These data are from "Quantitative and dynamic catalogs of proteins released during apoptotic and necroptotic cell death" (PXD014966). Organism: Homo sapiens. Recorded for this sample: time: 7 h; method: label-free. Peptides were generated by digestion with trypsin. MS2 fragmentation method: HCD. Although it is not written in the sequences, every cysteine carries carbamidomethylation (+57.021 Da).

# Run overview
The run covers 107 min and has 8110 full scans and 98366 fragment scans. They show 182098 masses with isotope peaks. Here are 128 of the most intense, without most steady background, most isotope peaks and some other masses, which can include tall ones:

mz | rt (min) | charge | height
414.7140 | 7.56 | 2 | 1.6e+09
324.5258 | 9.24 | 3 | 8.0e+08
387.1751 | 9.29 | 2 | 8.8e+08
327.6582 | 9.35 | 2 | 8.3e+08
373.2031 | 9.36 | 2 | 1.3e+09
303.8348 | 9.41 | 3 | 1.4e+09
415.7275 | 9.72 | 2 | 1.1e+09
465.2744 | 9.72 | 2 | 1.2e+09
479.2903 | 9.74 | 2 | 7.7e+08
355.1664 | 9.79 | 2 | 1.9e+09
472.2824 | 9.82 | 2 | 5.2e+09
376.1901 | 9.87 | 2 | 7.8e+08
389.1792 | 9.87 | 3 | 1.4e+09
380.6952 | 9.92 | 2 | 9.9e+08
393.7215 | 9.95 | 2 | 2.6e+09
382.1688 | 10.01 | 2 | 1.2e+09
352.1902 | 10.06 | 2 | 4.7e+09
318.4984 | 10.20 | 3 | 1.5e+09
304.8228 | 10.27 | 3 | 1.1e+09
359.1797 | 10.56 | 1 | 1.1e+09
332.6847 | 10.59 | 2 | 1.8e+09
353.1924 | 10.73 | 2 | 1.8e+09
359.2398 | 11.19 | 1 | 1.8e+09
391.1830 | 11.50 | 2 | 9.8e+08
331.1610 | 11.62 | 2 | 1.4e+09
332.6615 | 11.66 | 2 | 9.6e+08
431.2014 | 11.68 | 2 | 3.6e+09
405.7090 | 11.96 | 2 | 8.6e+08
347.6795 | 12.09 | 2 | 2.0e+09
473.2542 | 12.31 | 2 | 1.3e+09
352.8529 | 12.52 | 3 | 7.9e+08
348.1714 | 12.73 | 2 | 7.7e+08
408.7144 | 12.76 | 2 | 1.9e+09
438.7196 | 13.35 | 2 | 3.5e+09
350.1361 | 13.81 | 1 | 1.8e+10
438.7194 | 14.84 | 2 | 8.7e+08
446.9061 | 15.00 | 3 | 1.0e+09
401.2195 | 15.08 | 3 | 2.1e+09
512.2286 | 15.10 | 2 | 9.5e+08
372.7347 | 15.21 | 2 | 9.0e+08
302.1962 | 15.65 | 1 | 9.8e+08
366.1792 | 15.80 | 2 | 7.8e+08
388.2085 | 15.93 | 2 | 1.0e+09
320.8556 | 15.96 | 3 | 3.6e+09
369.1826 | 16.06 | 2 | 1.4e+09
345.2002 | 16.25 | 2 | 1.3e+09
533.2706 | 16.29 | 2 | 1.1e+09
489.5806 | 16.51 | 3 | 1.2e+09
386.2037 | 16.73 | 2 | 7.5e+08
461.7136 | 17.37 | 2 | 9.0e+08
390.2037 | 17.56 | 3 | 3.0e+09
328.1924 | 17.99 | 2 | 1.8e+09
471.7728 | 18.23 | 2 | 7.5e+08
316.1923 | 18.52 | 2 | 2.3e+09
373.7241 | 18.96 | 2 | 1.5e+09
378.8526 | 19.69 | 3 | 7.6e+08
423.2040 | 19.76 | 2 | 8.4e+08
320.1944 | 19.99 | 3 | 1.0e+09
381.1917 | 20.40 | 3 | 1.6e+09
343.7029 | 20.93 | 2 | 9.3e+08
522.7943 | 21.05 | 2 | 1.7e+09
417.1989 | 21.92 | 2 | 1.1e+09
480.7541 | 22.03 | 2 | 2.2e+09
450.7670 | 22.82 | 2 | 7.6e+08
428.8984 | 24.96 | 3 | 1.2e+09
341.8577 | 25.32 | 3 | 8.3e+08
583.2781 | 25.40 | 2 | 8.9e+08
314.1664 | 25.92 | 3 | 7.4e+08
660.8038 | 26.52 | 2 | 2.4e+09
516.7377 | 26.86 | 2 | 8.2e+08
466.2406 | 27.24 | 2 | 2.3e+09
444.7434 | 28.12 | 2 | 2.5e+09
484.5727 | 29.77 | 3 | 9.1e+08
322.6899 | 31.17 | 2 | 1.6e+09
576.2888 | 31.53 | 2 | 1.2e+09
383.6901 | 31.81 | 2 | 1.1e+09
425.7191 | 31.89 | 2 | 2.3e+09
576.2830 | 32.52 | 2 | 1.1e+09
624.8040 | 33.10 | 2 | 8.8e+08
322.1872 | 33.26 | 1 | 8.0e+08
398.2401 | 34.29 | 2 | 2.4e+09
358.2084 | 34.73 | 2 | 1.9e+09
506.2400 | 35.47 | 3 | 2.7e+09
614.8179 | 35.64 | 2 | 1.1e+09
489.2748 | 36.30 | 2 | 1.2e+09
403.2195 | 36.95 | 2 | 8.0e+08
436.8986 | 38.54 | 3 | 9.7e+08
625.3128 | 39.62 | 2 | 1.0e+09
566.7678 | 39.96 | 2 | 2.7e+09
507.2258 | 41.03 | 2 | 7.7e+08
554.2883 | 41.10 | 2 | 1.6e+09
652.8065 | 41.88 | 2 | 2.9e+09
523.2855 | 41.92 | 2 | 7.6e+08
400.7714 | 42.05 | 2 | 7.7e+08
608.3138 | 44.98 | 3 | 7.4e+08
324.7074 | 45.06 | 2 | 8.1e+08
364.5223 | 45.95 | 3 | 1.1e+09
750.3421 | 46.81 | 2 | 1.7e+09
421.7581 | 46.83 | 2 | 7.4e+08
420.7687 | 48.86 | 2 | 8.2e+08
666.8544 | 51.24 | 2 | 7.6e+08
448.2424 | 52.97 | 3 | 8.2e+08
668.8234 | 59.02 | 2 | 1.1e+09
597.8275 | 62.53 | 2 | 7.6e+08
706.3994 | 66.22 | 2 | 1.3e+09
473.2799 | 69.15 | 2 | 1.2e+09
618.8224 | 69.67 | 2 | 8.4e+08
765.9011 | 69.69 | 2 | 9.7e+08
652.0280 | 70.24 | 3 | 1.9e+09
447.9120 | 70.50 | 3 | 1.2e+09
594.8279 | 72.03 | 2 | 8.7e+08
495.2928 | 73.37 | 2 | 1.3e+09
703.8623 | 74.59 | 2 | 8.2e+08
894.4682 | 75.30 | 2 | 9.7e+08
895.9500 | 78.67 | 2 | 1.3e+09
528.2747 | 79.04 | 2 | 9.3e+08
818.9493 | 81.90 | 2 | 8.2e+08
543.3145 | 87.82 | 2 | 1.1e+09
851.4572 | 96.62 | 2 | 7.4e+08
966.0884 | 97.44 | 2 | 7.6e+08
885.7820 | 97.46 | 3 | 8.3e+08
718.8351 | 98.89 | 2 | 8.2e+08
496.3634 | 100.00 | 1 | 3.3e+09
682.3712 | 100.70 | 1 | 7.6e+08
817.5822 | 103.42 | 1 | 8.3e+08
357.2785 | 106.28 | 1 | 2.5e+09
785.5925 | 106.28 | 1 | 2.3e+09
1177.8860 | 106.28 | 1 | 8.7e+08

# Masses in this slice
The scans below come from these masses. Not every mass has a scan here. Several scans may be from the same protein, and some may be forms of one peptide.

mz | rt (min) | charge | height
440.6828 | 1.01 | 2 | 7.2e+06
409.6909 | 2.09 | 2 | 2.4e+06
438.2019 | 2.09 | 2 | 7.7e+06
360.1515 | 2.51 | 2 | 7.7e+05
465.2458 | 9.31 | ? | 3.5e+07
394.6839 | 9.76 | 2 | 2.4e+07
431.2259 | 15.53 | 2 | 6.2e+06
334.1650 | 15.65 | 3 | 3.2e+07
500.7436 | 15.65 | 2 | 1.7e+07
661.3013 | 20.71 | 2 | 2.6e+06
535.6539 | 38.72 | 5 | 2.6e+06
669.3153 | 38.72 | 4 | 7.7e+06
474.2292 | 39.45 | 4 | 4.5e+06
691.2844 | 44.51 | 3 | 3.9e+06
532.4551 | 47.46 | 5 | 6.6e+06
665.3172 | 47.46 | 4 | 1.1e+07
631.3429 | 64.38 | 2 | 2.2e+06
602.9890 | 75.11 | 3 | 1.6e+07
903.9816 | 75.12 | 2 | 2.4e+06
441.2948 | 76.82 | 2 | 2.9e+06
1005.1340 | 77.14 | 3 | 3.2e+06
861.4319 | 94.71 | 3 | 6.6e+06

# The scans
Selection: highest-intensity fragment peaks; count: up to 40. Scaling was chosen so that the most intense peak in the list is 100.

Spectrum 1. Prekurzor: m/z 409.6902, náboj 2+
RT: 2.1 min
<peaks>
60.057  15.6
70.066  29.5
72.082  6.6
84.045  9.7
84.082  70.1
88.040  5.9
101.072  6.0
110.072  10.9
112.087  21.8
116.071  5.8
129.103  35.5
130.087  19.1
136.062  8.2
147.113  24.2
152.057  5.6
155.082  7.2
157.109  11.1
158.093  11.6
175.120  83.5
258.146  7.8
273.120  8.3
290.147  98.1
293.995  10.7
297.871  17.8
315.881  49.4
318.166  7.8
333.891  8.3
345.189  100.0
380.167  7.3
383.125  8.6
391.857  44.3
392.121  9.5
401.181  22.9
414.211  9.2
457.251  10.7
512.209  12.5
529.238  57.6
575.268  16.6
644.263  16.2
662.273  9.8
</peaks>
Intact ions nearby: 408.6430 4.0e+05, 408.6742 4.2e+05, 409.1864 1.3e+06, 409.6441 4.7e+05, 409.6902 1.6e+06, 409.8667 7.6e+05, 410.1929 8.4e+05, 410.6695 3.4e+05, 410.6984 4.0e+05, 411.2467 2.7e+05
Assignments:
  175.120 y1 +R
  290.147 y2 +D
  662.273 y6
  414.211 b4
  529.238 b5 +D
  644.263 b6 +D
  157.109 y1-H2O
  158.093 y1-NH3
  273.120 y2-NH3
  512.209 b5-NH3
  401.181 p-NH3²⁺
  84.045 E-H2O immonium
  88.040 D immonium
  112.087 R-NH3 immonium
Plausible peptides: {"RGAEDDR": "secure"}

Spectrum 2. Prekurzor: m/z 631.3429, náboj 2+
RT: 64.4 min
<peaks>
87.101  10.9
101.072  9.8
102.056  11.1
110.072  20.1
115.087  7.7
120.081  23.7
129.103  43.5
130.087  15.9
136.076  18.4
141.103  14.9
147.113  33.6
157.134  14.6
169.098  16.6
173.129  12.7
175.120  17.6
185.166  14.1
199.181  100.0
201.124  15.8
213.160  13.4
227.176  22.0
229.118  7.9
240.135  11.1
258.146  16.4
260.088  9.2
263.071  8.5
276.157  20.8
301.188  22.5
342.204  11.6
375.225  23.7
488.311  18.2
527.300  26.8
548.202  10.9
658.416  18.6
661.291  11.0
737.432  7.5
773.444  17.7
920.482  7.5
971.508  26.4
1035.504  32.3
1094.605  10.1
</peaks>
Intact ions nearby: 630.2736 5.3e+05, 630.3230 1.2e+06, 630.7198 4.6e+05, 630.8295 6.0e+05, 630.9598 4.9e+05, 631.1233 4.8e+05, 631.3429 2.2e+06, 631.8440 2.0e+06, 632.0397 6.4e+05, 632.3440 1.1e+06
Assignments:
  147.113 y1 +K
  276.157 y2 +E
  375.225 y3 +V
  488.311 y4 +I
  658.416 y6 +GI
  773.444 y7 +D
  920.482 y8 +M[Oxidation]
  1035.504 y9 +D
  227.176 b2 +LL
  342.204 b3 +D
  661.291 b6 +M[Oxidation]DG
  129.103 y1-H2O
  130.087 y1-NH3
  258.146 y2-H2O
  971.508 y9-CH4SO
  199.181 a2
  185.166 int. IV-CO
  201.124 int. LD-CO
  213.160 int. IV
  229.118 int. LD
  263.071 int. DM[Oxidation]
  102.056 E immonium
Plausible peptides: {"LLDM[Oxidation]DGIIVEK": "probable"}

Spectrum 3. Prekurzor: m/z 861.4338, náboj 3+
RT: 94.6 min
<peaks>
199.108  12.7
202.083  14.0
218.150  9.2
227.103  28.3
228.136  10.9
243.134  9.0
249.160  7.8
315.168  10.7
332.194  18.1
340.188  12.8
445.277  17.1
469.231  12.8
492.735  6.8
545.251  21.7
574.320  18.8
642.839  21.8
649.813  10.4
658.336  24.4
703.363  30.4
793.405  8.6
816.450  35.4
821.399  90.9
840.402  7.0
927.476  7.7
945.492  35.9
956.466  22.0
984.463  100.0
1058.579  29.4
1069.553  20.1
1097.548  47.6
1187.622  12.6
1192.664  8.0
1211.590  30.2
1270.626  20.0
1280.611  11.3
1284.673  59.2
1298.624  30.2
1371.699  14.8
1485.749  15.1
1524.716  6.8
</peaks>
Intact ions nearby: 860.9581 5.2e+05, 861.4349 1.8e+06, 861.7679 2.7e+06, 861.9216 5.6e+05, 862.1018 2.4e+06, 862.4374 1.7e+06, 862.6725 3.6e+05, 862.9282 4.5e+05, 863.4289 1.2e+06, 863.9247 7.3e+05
Assignments:
  218.150 y2 +AK
  332.194 y3 +N
  445.277 y4 +L
  574.320 y5 +E
  703.363 y6 +E
  816.450 y7 +L
  945.492 y8 +E
  1058.579 y9 +L
  1187.622 y10 +E
  1284.673 y11 +P
  642.839 y11²⁺
  1371.699 y12 +S
  1485.749 y13 +N
  545.251 b4
  658.336 b5 +L
  821.399 b6 +Y
  984.463 b7 +Y
  492.735 b7²⁺
  1097.548 b8 +I
  1211.590 b9 +N
  1298.624 b10 +S
  649.813 b10²⁺
  1524.716 b12 +PE
  315.168 y3-NH3
  927.476 y8-H2O
  1280.611 b10-H2O
  793.405 a6
  956.466 a7
  1069.553 a8
  1270.626 a10
  199.108 int. PE-CO
  202.083 int. NS
  227.103 int. PE
  228.136 int. IN
  243.134 int. EL
  340.188 int. PEL
  469.231 int. PELE
Plausible peptides: {"RLCDLYYINSPELELEELNAK": "secure"}

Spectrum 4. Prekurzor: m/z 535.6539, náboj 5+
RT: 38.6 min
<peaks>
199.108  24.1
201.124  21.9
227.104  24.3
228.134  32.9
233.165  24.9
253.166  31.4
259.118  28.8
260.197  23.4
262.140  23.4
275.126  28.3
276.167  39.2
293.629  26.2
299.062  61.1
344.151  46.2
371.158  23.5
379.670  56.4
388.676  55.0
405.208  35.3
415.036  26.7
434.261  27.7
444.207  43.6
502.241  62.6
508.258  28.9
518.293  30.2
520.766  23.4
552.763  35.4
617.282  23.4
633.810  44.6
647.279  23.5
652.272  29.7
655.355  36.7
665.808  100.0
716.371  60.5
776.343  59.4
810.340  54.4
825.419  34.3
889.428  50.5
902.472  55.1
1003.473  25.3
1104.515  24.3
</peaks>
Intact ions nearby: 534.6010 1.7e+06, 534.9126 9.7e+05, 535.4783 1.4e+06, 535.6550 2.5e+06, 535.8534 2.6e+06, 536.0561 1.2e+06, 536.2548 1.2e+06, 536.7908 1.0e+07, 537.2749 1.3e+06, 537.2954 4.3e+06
Assignments:
  276.167 y2 +TR
  405.208 y3 +E
  518.293 y4 +L
  655.355 y5 +H
  1104.515 y9
  552.763 y9²⁺
  617.282 y10²⁺ +E
  665.808 y11²⁺ +P
  444.207 y11³⁺
  275.126 b2 +HH
  259.118 b4²⁺ +NQ
  776.343 b7 +STA
  388.676 b7²⁺
  889.428 b8 +I
  1003.473 b9 +N
  502.241 b9²⁺
  825.419 y7-CH4SO
  633.810 y11-CH4SO²⁺
  371.158 b3-H2O
  293.629 b5-H2O²⁺
  344.151 b6-H2O²⁺
  379.670 b7-H2O²⁺
  199.108 int. PE-CO
  227.104 int. PE
  228.134 int. IN
Plausible peptides: {"HHNQSTAINLNNPESQSM[Oxidation]HLETR": "secure"}

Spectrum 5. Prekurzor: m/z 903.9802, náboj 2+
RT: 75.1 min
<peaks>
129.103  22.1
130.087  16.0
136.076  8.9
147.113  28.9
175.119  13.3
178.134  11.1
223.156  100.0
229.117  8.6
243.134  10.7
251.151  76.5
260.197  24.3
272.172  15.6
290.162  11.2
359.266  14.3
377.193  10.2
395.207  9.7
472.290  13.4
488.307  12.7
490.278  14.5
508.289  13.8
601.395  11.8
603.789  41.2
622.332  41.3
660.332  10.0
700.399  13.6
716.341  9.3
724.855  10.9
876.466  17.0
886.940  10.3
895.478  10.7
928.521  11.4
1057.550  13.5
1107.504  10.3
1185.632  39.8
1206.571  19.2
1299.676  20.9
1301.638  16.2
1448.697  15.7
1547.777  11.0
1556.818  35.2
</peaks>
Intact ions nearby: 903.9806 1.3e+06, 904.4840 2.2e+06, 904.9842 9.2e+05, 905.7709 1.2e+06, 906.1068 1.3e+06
Assignments:
  147.113 y1 +K
  260.197 y2 +I
  359.266 y3 +V
  488.307 y4 +E
  601.395 y5 +L
  1185.632 y10
  1299.676 y11 +N
  1556.818 y14 +GSI
  251.151 b2 +HI
  395.207 b4 +GS
  508.289 b5 +I
  622.332 b6 +N
  1107.504 b10
  1206.571 b11 +V
  603.789 b11²⁺
  660.332 b12²⁺ +L
  1448.697 b13 +E
  724.855 b13²⁺
  1547.777 b14 +V
  129.103 y1-H2O
  130.087 y1-NH3
  290.162 b3-H2O
  377.193 b4-H2O
  490.278 b5-H2O
  1301.638 b12-H2O
  716.341 b13-NH3²⁺
  223.156 a2
  229.117 int. EV
  243.134 int. LE
Plausible peptides: {"HIGSINPNCNVLEVIK": "secure"}

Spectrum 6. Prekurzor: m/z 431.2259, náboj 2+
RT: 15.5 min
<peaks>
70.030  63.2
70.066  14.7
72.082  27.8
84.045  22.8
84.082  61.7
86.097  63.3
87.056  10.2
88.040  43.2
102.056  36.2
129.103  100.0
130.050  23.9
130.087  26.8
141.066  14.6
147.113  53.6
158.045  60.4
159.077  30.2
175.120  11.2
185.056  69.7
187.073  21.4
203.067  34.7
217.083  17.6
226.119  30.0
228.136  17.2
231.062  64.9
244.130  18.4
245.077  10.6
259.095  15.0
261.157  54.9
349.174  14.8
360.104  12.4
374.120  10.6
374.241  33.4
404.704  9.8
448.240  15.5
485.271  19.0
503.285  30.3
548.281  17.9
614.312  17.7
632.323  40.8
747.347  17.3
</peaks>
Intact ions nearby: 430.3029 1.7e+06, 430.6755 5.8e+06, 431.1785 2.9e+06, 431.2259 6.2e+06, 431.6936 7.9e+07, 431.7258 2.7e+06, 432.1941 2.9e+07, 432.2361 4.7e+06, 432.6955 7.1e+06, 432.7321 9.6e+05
Assignments:
  147.113 y1 +K
  261.157 y2 +N
  374.241 y3 +L
  259.095 b2 +EE
  374.120 b3 +D
  129.103 y1-H2O
  130.087 y1-NH3
  244.130 y2-NH3
  102.056 a1
  84.045 E-H2O immonium
  84.082 K-NH3 immonium
  86.097 L/I immonium
  87.056 N immonium
  88.040 D immonium
Plausible peptides: {"EEDILNK picked at isotope +1": "favoured"}

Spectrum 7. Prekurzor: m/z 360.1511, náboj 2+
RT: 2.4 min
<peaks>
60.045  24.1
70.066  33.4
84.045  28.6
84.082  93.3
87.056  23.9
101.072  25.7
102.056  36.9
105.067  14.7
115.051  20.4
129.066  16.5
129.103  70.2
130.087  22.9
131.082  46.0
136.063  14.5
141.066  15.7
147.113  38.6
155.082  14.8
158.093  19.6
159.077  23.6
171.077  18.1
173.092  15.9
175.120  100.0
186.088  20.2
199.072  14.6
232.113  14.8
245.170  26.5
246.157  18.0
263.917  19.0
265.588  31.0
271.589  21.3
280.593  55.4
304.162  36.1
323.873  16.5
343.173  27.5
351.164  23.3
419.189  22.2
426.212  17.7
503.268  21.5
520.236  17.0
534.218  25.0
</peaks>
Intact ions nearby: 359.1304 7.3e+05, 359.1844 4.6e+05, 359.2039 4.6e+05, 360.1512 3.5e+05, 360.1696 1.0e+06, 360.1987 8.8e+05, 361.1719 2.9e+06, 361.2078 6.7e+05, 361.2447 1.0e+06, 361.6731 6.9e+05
Assignments:
  175.120 y1 +R
  304.162 y2 +E
  419.189 y3 +D
  534.218 y4 +D
  115.051 b2 +GG
  186.088 b3 +A
  87.056 a2
  158.093 a3
  84.045 E-H2O immonium
  102.056 E immonium
Plausible peptides: {"GGADDER": "secure"}

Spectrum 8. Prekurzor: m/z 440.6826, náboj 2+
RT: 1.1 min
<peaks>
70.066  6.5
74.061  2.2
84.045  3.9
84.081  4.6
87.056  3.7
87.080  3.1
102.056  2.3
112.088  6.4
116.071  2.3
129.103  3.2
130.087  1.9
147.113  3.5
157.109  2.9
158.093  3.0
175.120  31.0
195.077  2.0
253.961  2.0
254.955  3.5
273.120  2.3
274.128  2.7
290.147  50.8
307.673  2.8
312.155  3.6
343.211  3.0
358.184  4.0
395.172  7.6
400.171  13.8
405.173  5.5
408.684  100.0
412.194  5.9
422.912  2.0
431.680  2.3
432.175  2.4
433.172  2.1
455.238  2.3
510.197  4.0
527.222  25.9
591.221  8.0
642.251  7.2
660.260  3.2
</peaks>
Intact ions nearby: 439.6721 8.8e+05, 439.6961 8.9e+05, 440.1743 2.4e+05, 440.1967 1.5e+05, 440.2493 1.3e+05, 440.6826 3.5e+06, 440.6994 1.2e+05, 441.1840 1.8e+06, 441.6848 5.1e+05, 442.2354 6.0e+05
Assignments:
  175.120 y1 +R
  290.147 y2 +D
  405.173 y3 +D
  591.221 b5
  157.109 y1-H2O
  158.093 y1-NH3
  273.120 y2-NH3
  660.260 y6-CH4SO
  412.194 b4-CH4SO
  527.222 b5-CH4SO
  642.251 b6-CH4SO
  408.684 p-CH4SO²⁺
  431.680 p-H2O²⁺
  432.175 p-NH3²⁺
  112.088 R-NH3 immonium
Plausible peptides: {"RGM[Oxidation]DDDR": "secure"}

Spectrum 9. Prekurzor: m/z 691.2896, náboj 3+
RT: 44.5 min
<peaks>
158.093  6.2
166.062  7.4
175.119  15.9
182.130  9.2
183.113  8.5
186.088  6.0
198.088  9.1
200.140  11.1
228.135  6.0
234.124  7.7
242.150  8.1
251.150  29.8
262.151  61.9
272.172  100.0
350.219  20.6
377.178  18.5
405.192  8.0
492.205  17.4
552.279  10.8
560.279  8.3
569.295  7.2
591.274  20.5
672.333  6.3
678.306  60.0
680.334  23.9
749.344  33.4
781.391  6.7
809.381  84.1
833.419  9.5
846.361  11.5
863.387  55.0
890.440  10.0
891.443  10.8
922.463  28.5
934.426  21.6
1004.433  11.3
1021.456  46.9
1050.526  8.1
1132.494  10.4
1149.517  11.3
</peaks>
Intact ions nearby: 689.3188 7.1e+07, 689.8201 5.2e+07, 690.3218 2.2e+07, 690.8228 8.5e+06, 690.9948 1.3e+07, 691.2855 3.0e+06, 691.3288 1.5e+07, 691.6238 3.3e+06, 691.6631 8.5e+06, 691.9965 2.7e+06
Assignments: none made
Plausible peptides: unassigned
Part of the spectrum fits: IHVSDQELQSANASVDDSR/3 at m/z 690.99, with y1 175.119, b2 251.150, y2 262.151, b3 350.219, y3 377.178, y4 492.205, b5 552.279, y5 591.274, y6 678.306, b6 680.334, y7 749.344, b7 809.381, y8 863.387, b8 922.463, y9 934.426, y10 1021.456, b9 1050.526, y11 1149.517

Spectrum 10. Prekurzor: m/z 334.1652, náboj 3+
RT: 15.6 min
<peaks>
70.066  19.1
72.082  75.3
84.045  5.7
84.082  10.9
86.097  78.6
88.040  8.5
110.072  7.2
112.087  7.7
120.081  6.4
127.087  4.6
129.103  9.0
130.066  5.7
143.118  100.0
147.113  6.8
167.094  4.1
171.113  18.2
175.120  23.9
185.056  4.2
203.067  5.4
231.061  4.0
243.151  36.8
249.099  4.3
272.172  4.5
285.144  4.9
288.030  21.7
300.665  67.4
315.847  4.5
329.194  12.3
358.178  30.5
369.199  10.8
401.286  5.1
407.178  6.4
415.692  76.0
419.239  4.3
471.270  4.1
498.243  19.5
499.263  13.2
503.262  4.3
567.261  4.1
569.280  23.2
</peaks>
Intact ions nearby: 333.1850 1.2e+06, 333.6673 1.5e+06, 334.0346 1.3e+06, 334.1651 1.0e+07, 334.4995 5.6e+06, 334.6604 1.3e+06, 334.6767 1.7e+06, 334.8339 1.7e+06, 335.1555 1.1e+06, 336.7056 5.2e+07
Assignments:
  175.120 y1 +R
  272.172 y2 +P
  329.194 y3 +G
  243.151 y4²⁺ +R
  300.665 y5²⁺ +D
  358.178 y6²⁺ +D
  415.692 y7²⁺ +D
  171.113 b2 +GL
  407.178 y7-NH3²⁺
  143.118 a2
  203.067 int. DD-CO
  231.061 int. DD
  70.066 P immonium
  86.097 L/I immonium
  88.040 D immonium
  112.087 R-NH3 immonium
Plausible peptides: {"GLDDDRGPR": "secure"}

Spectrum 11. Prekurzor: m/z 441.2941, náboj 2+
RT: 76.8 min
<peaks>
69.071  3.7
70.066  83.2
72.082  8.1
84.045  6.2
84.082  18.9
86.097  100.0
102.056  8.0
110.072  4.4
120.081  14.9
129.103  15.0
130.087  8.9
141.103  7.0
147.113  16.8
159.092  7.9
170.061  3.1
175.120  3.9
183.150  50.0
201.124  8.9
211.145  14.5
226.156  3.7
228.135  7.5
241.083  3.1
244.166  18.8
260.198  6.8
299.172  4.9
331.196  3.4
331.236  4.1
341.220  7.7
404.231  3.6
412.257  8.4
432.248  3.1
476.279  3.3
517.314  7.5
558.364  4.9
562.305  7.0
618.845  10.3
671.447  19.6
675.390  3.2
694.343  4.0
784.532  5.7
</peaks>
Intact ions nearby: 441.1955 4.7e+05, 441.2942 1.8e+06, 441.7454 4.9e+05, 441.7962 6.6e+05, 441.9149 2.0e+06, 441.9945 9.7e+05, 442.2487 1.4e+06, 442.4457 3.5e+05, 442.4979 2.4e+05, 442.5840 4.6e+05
Assignments:
  147.113 y1 +K
  260.198 y2 +L
  331.236 y3 +A
  558.364 y5 +NL
  671.447 y6 +L
  784.532 y7 +I
  211.145 b2 +PI
  129.103 y1-H2O
  130.087 y1-NH3
  183.150 a2
  228.135 int. LN
  299.172 int. NLA
  341.220 int. ILN
  412.257 int. LNLA
  70.066 P immonium
  84.082 K-NH3 immonium
  86.097 L/I immonium
Plausible peptides: {"PILNLALK": "secure"}

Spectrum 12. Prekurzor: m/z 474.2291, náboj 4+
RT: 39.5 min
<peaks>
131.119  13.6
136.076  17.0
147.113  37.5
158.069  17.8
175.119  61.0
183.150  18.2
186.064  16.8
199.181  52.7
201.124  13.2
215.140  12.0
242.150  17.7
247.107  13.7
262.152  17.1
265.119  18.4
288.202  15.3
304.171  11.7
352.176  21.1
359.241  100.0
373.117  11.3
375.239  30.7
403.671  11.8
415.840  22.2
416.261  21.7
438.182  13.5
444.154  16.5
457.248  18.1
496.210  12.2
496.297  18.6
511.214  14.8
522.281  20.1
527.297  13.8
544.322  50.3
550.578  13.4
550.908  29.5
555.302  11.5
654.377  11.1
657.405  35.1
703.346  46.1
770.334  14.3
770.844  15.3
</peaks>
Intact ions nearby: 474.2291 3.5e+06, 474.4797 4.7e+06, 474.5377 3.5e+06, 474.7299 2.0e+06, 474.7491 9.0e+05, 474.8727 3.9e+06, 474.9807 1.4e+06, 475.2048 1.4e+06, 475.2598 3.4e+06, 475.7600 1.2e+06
Assignments:
  147.113 y1 +K
  703.346 y6
  352.176 y6²⁺
  770.334 y13²⁺
  199.181 a2
Plausible peptides: {"LLQCVDHSTHPDCALK": "uncertain"}

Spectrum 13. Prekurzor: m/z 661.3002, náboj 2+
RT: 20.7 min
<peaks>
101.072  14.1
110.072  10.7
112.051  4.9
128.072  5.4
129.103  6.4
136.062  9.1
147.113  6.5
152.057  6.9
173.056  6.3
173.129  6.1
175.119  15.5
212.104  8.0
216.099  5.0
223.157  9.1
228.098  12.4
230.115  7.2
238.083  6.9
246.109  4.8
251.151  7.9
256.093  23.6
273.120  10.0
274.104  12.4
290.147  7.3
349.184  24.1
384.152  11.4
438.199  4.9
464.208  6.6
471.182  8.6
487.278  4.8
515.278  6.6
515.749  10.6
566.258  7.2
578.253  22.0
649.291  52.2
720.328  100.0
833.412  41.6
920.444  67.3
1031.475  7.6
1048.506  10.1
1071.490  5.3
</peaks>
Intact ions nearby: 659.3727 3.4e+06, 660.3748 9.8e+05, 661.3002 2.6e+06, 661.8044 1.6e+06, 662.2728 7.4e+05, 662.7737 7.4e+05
Assignments:
  175.119 y1 +R
  349.184 y3 +SS
  464.208 y4 +D
  578.253 y5 +N
  649.291 y6 +A
  720.328 y7 +A
  833.412 y8 +L
  920.444 y9 +S
  1048.506 y10 +Q
  173.056 b2 +DG
  274.104 b3 +T
  1031.475 y10-NH3
  515.749 y10-H2O²⁺
  256.093 b3-H2O
  384.152 b4-H2O
  471.182 b5-H2O
  246.109 a3
  212.104 int. TQ-H2O
  216.099 int. QS
  230.115 int. TQ
  101.072 Q immonium
Plausible peptides: {"DGTQSLAANDSSR": "secure"}

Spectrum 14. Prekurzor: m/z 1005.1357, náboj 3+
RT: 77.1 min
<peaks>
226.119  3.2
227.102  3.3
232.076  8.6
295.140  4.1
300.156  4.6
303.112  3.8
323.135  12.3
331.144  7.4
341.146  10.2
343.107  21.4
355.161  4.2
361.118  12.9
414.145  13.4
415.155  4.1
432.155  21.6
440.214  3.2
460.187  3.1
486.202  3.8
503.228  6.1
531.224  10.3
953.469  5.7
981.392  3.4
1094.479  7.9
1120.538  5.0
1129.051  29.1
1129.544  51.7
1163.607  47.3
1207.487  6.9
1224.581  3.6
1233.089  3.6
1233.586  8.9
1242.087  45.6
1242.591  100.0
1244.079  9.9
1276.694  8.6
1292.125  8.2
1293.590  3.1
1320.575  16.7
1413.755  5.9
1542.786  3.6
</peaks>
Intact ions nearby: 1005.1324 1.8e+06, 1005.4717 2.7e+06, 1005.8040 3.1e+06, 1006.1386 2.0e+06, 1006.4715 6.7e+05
Assignments:
  953.469 y8
  1163.607 y10 +PL
  1276.694 y11 +L
  1413.755 y12 +H
  1542.786 y13 +E
  1129.051 y20²⁺
  1242.087 y22²⁺ +PE
  361.118 b3 +EAC
  432.155 b4 +A
  531.224 b5 +V
  1120.538 y20-NH3²⁺
  1233.089 y22-H2O²⁺
  1233.586 y22-NH3²⁺
  343.107 b3-H2O
  414.145 b4-H2O
  503.228 a5
  226.119 int. PQ
  227.102 int. PE
  232.076 int. AC
  303.112 int. ACA
  331.144 int. CAV
  355.161 int. EPQ
  1129.544 y20²⁺ 13C
  1242.591 y22²⁺ 13C
Plausible peptides: {"EACAVPEPQESGSEEHLPLSQFTTVDR": "probable"}

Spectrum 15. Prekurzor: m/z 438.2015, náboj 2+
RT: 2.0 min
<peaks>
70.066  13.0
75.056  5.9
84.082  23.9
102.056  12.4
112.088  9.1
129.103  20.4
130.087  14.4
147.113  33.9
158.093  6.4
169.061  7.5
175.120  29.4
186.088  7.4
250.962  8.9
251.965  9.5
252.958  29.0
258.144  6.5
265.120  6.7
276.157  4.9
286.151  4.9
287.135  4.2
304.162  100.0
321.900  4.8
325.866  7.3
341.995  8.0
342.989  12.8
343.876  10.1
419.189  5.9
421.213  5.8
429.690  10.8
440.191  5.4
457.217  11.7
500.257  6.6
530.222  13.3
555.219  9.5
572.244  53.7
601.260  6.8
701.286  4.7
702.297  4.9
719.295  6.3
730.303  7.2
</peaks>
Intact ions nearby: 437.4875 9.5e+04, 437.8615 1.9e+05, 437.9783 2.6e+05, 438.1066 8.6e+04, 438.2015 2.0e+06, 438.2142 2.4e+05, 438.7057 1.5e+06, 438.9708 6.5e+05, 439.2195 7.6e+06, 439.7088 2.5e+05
Relative to scan 7, this peptide measures about 156.10 Da heavier. The peaks in common include scan 7's y1, y2 and y3.
Assignments:
  175.120 y1 +R
  304.162 y2 +E
  419.189 y3 +D
  719.295 y7
  457.217 b5
  572.244 b6 +D
  701.286 b7 +E
  158.093 y1-NH3
  286.151 y2-H2O
  287.135 y2-NH3
  440.191 b5-NH3
  555.219 b6-NH3
  429.690 p-NH3²⁺
  186.088 int. GGA
  102.056 E immonium
  112.088 R-NH3 immonium
Plausible peptides: {"RGGADDER": "secure"}

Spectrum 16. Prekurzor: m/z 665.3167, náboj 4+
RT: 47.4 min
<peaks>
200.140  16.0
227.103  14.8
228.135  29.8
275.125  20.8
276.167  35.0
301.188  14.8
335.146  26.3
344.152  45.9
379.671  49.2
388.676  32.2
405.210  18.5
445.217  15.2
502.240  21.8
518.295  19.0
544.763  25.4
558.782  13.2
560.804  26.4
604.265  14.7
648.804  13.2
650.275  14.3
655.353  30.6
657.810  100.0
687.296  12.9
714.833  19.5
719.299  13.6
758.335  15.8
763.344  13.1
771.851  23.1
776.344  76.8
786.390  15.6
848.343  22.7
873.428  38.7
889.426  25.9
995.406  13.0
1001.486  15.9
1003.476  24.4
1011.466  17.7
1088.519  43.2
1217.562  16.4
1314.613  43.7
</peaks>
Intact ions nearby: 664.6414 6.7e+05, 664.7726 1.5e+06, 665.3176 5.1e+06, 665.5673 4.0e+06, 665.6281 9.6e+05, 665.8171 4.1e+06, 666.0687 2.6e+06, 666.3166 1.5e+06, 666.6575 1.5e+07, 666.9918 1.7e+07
Against scan 4, this peptide measures about 16.00 Da lighter. Shared peaks include scan 4's b7²⁺, b8, b9, b9²⁺, y2, y3, y4 and y5. Shifted by that mass, divided by the ion's charge: that scan's y9 to 1088.519, y9²⁺ to 544.763, y11²⁺ to 657.810.
Assignments:
  276.167 y2 +TR
  405.210 y3 +E
  518.295 y4 +L
  655.353 y5 +H
  786.390 y6 +M
  873.428 y7 +S
  1001.486 y8 +Q
  1088.519 y9 +S
  544.763 y9²⁺
  1217.562 y10 +E
  1314.613 y11 +P
  657.810 y11²⁺
  714.833 y12²⁺ +N
  771.851 y13²⁺ +N
  275.125 b2 +HH
  604.265 b5 +NQS
  776.344 b7 +TA
  388.676 b7²⁺
  889.426 b8 +I
  445.217 b8²⁺
  1003.476 b9 +N
  502.240 b9²⁺
  558.782 b10²⁺ +L
  648.804 y11-H2O²⁺
  763.344 y13-NH3²⁺
  687.296 b6-H2O
  344.152 b6-H2O²⁺
  758.335 b7-H2O
  379.671 b7-H2O²⁺
  200.140 int. IN-CO
  227.103 int. PE
  228.135 int. IN
Plausible peptides: {"HHNQSTAINLNNPESQSMHLETR": "secure"}

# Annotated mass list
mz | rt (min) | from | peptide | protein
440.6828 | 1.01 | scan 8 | RGM[Oxidation]DDDR | EIF3A
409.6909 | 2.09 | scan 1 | RGAEDDR | EIF3A
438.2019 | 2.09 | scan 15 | RGGADDER | EIF3A
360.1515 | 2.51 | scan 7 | GGADDER | EIF3A
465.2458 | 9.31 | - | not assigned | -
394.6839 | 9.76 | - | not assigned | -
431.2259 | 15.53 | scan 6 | EEDILNK picked at isotope +1 (uncertain) | -
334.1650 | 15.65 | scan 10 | GLDDDRGPR | EIF3A
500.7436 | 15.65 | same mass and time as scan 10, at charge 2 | GLDDDRGPR | EIF3A
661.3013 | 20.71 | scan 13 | DGTQSLAANDSSR | DOP1B
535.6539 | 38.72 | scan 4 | HHNQSTAINLNNPESQSM[Oxidation]HLETR | EIF3A
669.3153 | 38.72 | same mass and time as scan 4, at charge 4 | HHNQSTAINLNNPESQSM[Oxidation]HLETR | EIF3A
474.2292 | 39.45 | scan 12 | LLQCVDHSTHPDCALK (uncertain) | BST1, if the peptide is right
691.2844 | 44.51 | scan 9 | not assigned | -
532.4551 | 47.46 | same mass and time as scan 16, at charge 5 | HHNQSTAINLNNPESQSMHLETR | EIF3A
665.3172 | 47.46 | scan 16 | HHNQSTAINLNNPESQSMHLETR | EIF3A
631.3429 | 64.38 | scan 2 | LLDM[Oxidation]DGIIVEK | EIF3A
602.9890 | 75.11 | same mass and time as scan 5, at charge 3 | HIGSINPNCNVLEVIK | PDK1
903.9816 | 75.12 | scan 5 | HIGSINPNCNVLEVIK | PDK1
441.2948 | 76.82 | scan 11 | PILNLALK | FOCAD
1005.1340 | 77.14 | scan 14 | EACAVPEPQESGSEEHLPLSQFTTVDR | DOP1B
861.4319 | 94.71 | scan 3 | RLCDLYYINSPELELEELNAK | PDK1

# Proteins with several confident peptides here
- Scans 1, 2, 4, 7, 8, 10, 15 and 16: 7 peptides of Eukaryotic translation initiation factor 3 subunit A (EIF3A, Q14152). These scans cover residues 211-233, 341-351, 960-966, 1050-1057, 1072-1080 and 1131-1137 of its 1382 residues.
- Scans 3 and 5: 2 peptides of [Pyruvate dehydrogenase (acetyl-transferring)] kinase isozyme 1, mitochondrial (PDK1, Q15118). These scans cover residues 215-230 and 238-258 of its 436 residues.
- Scans 13 and 14: 2 peptides of Protein DOP1B (DOP1B, Q9Y3R5). These scans cover residues 666-678 and 1038-1064 of its 2298 residues.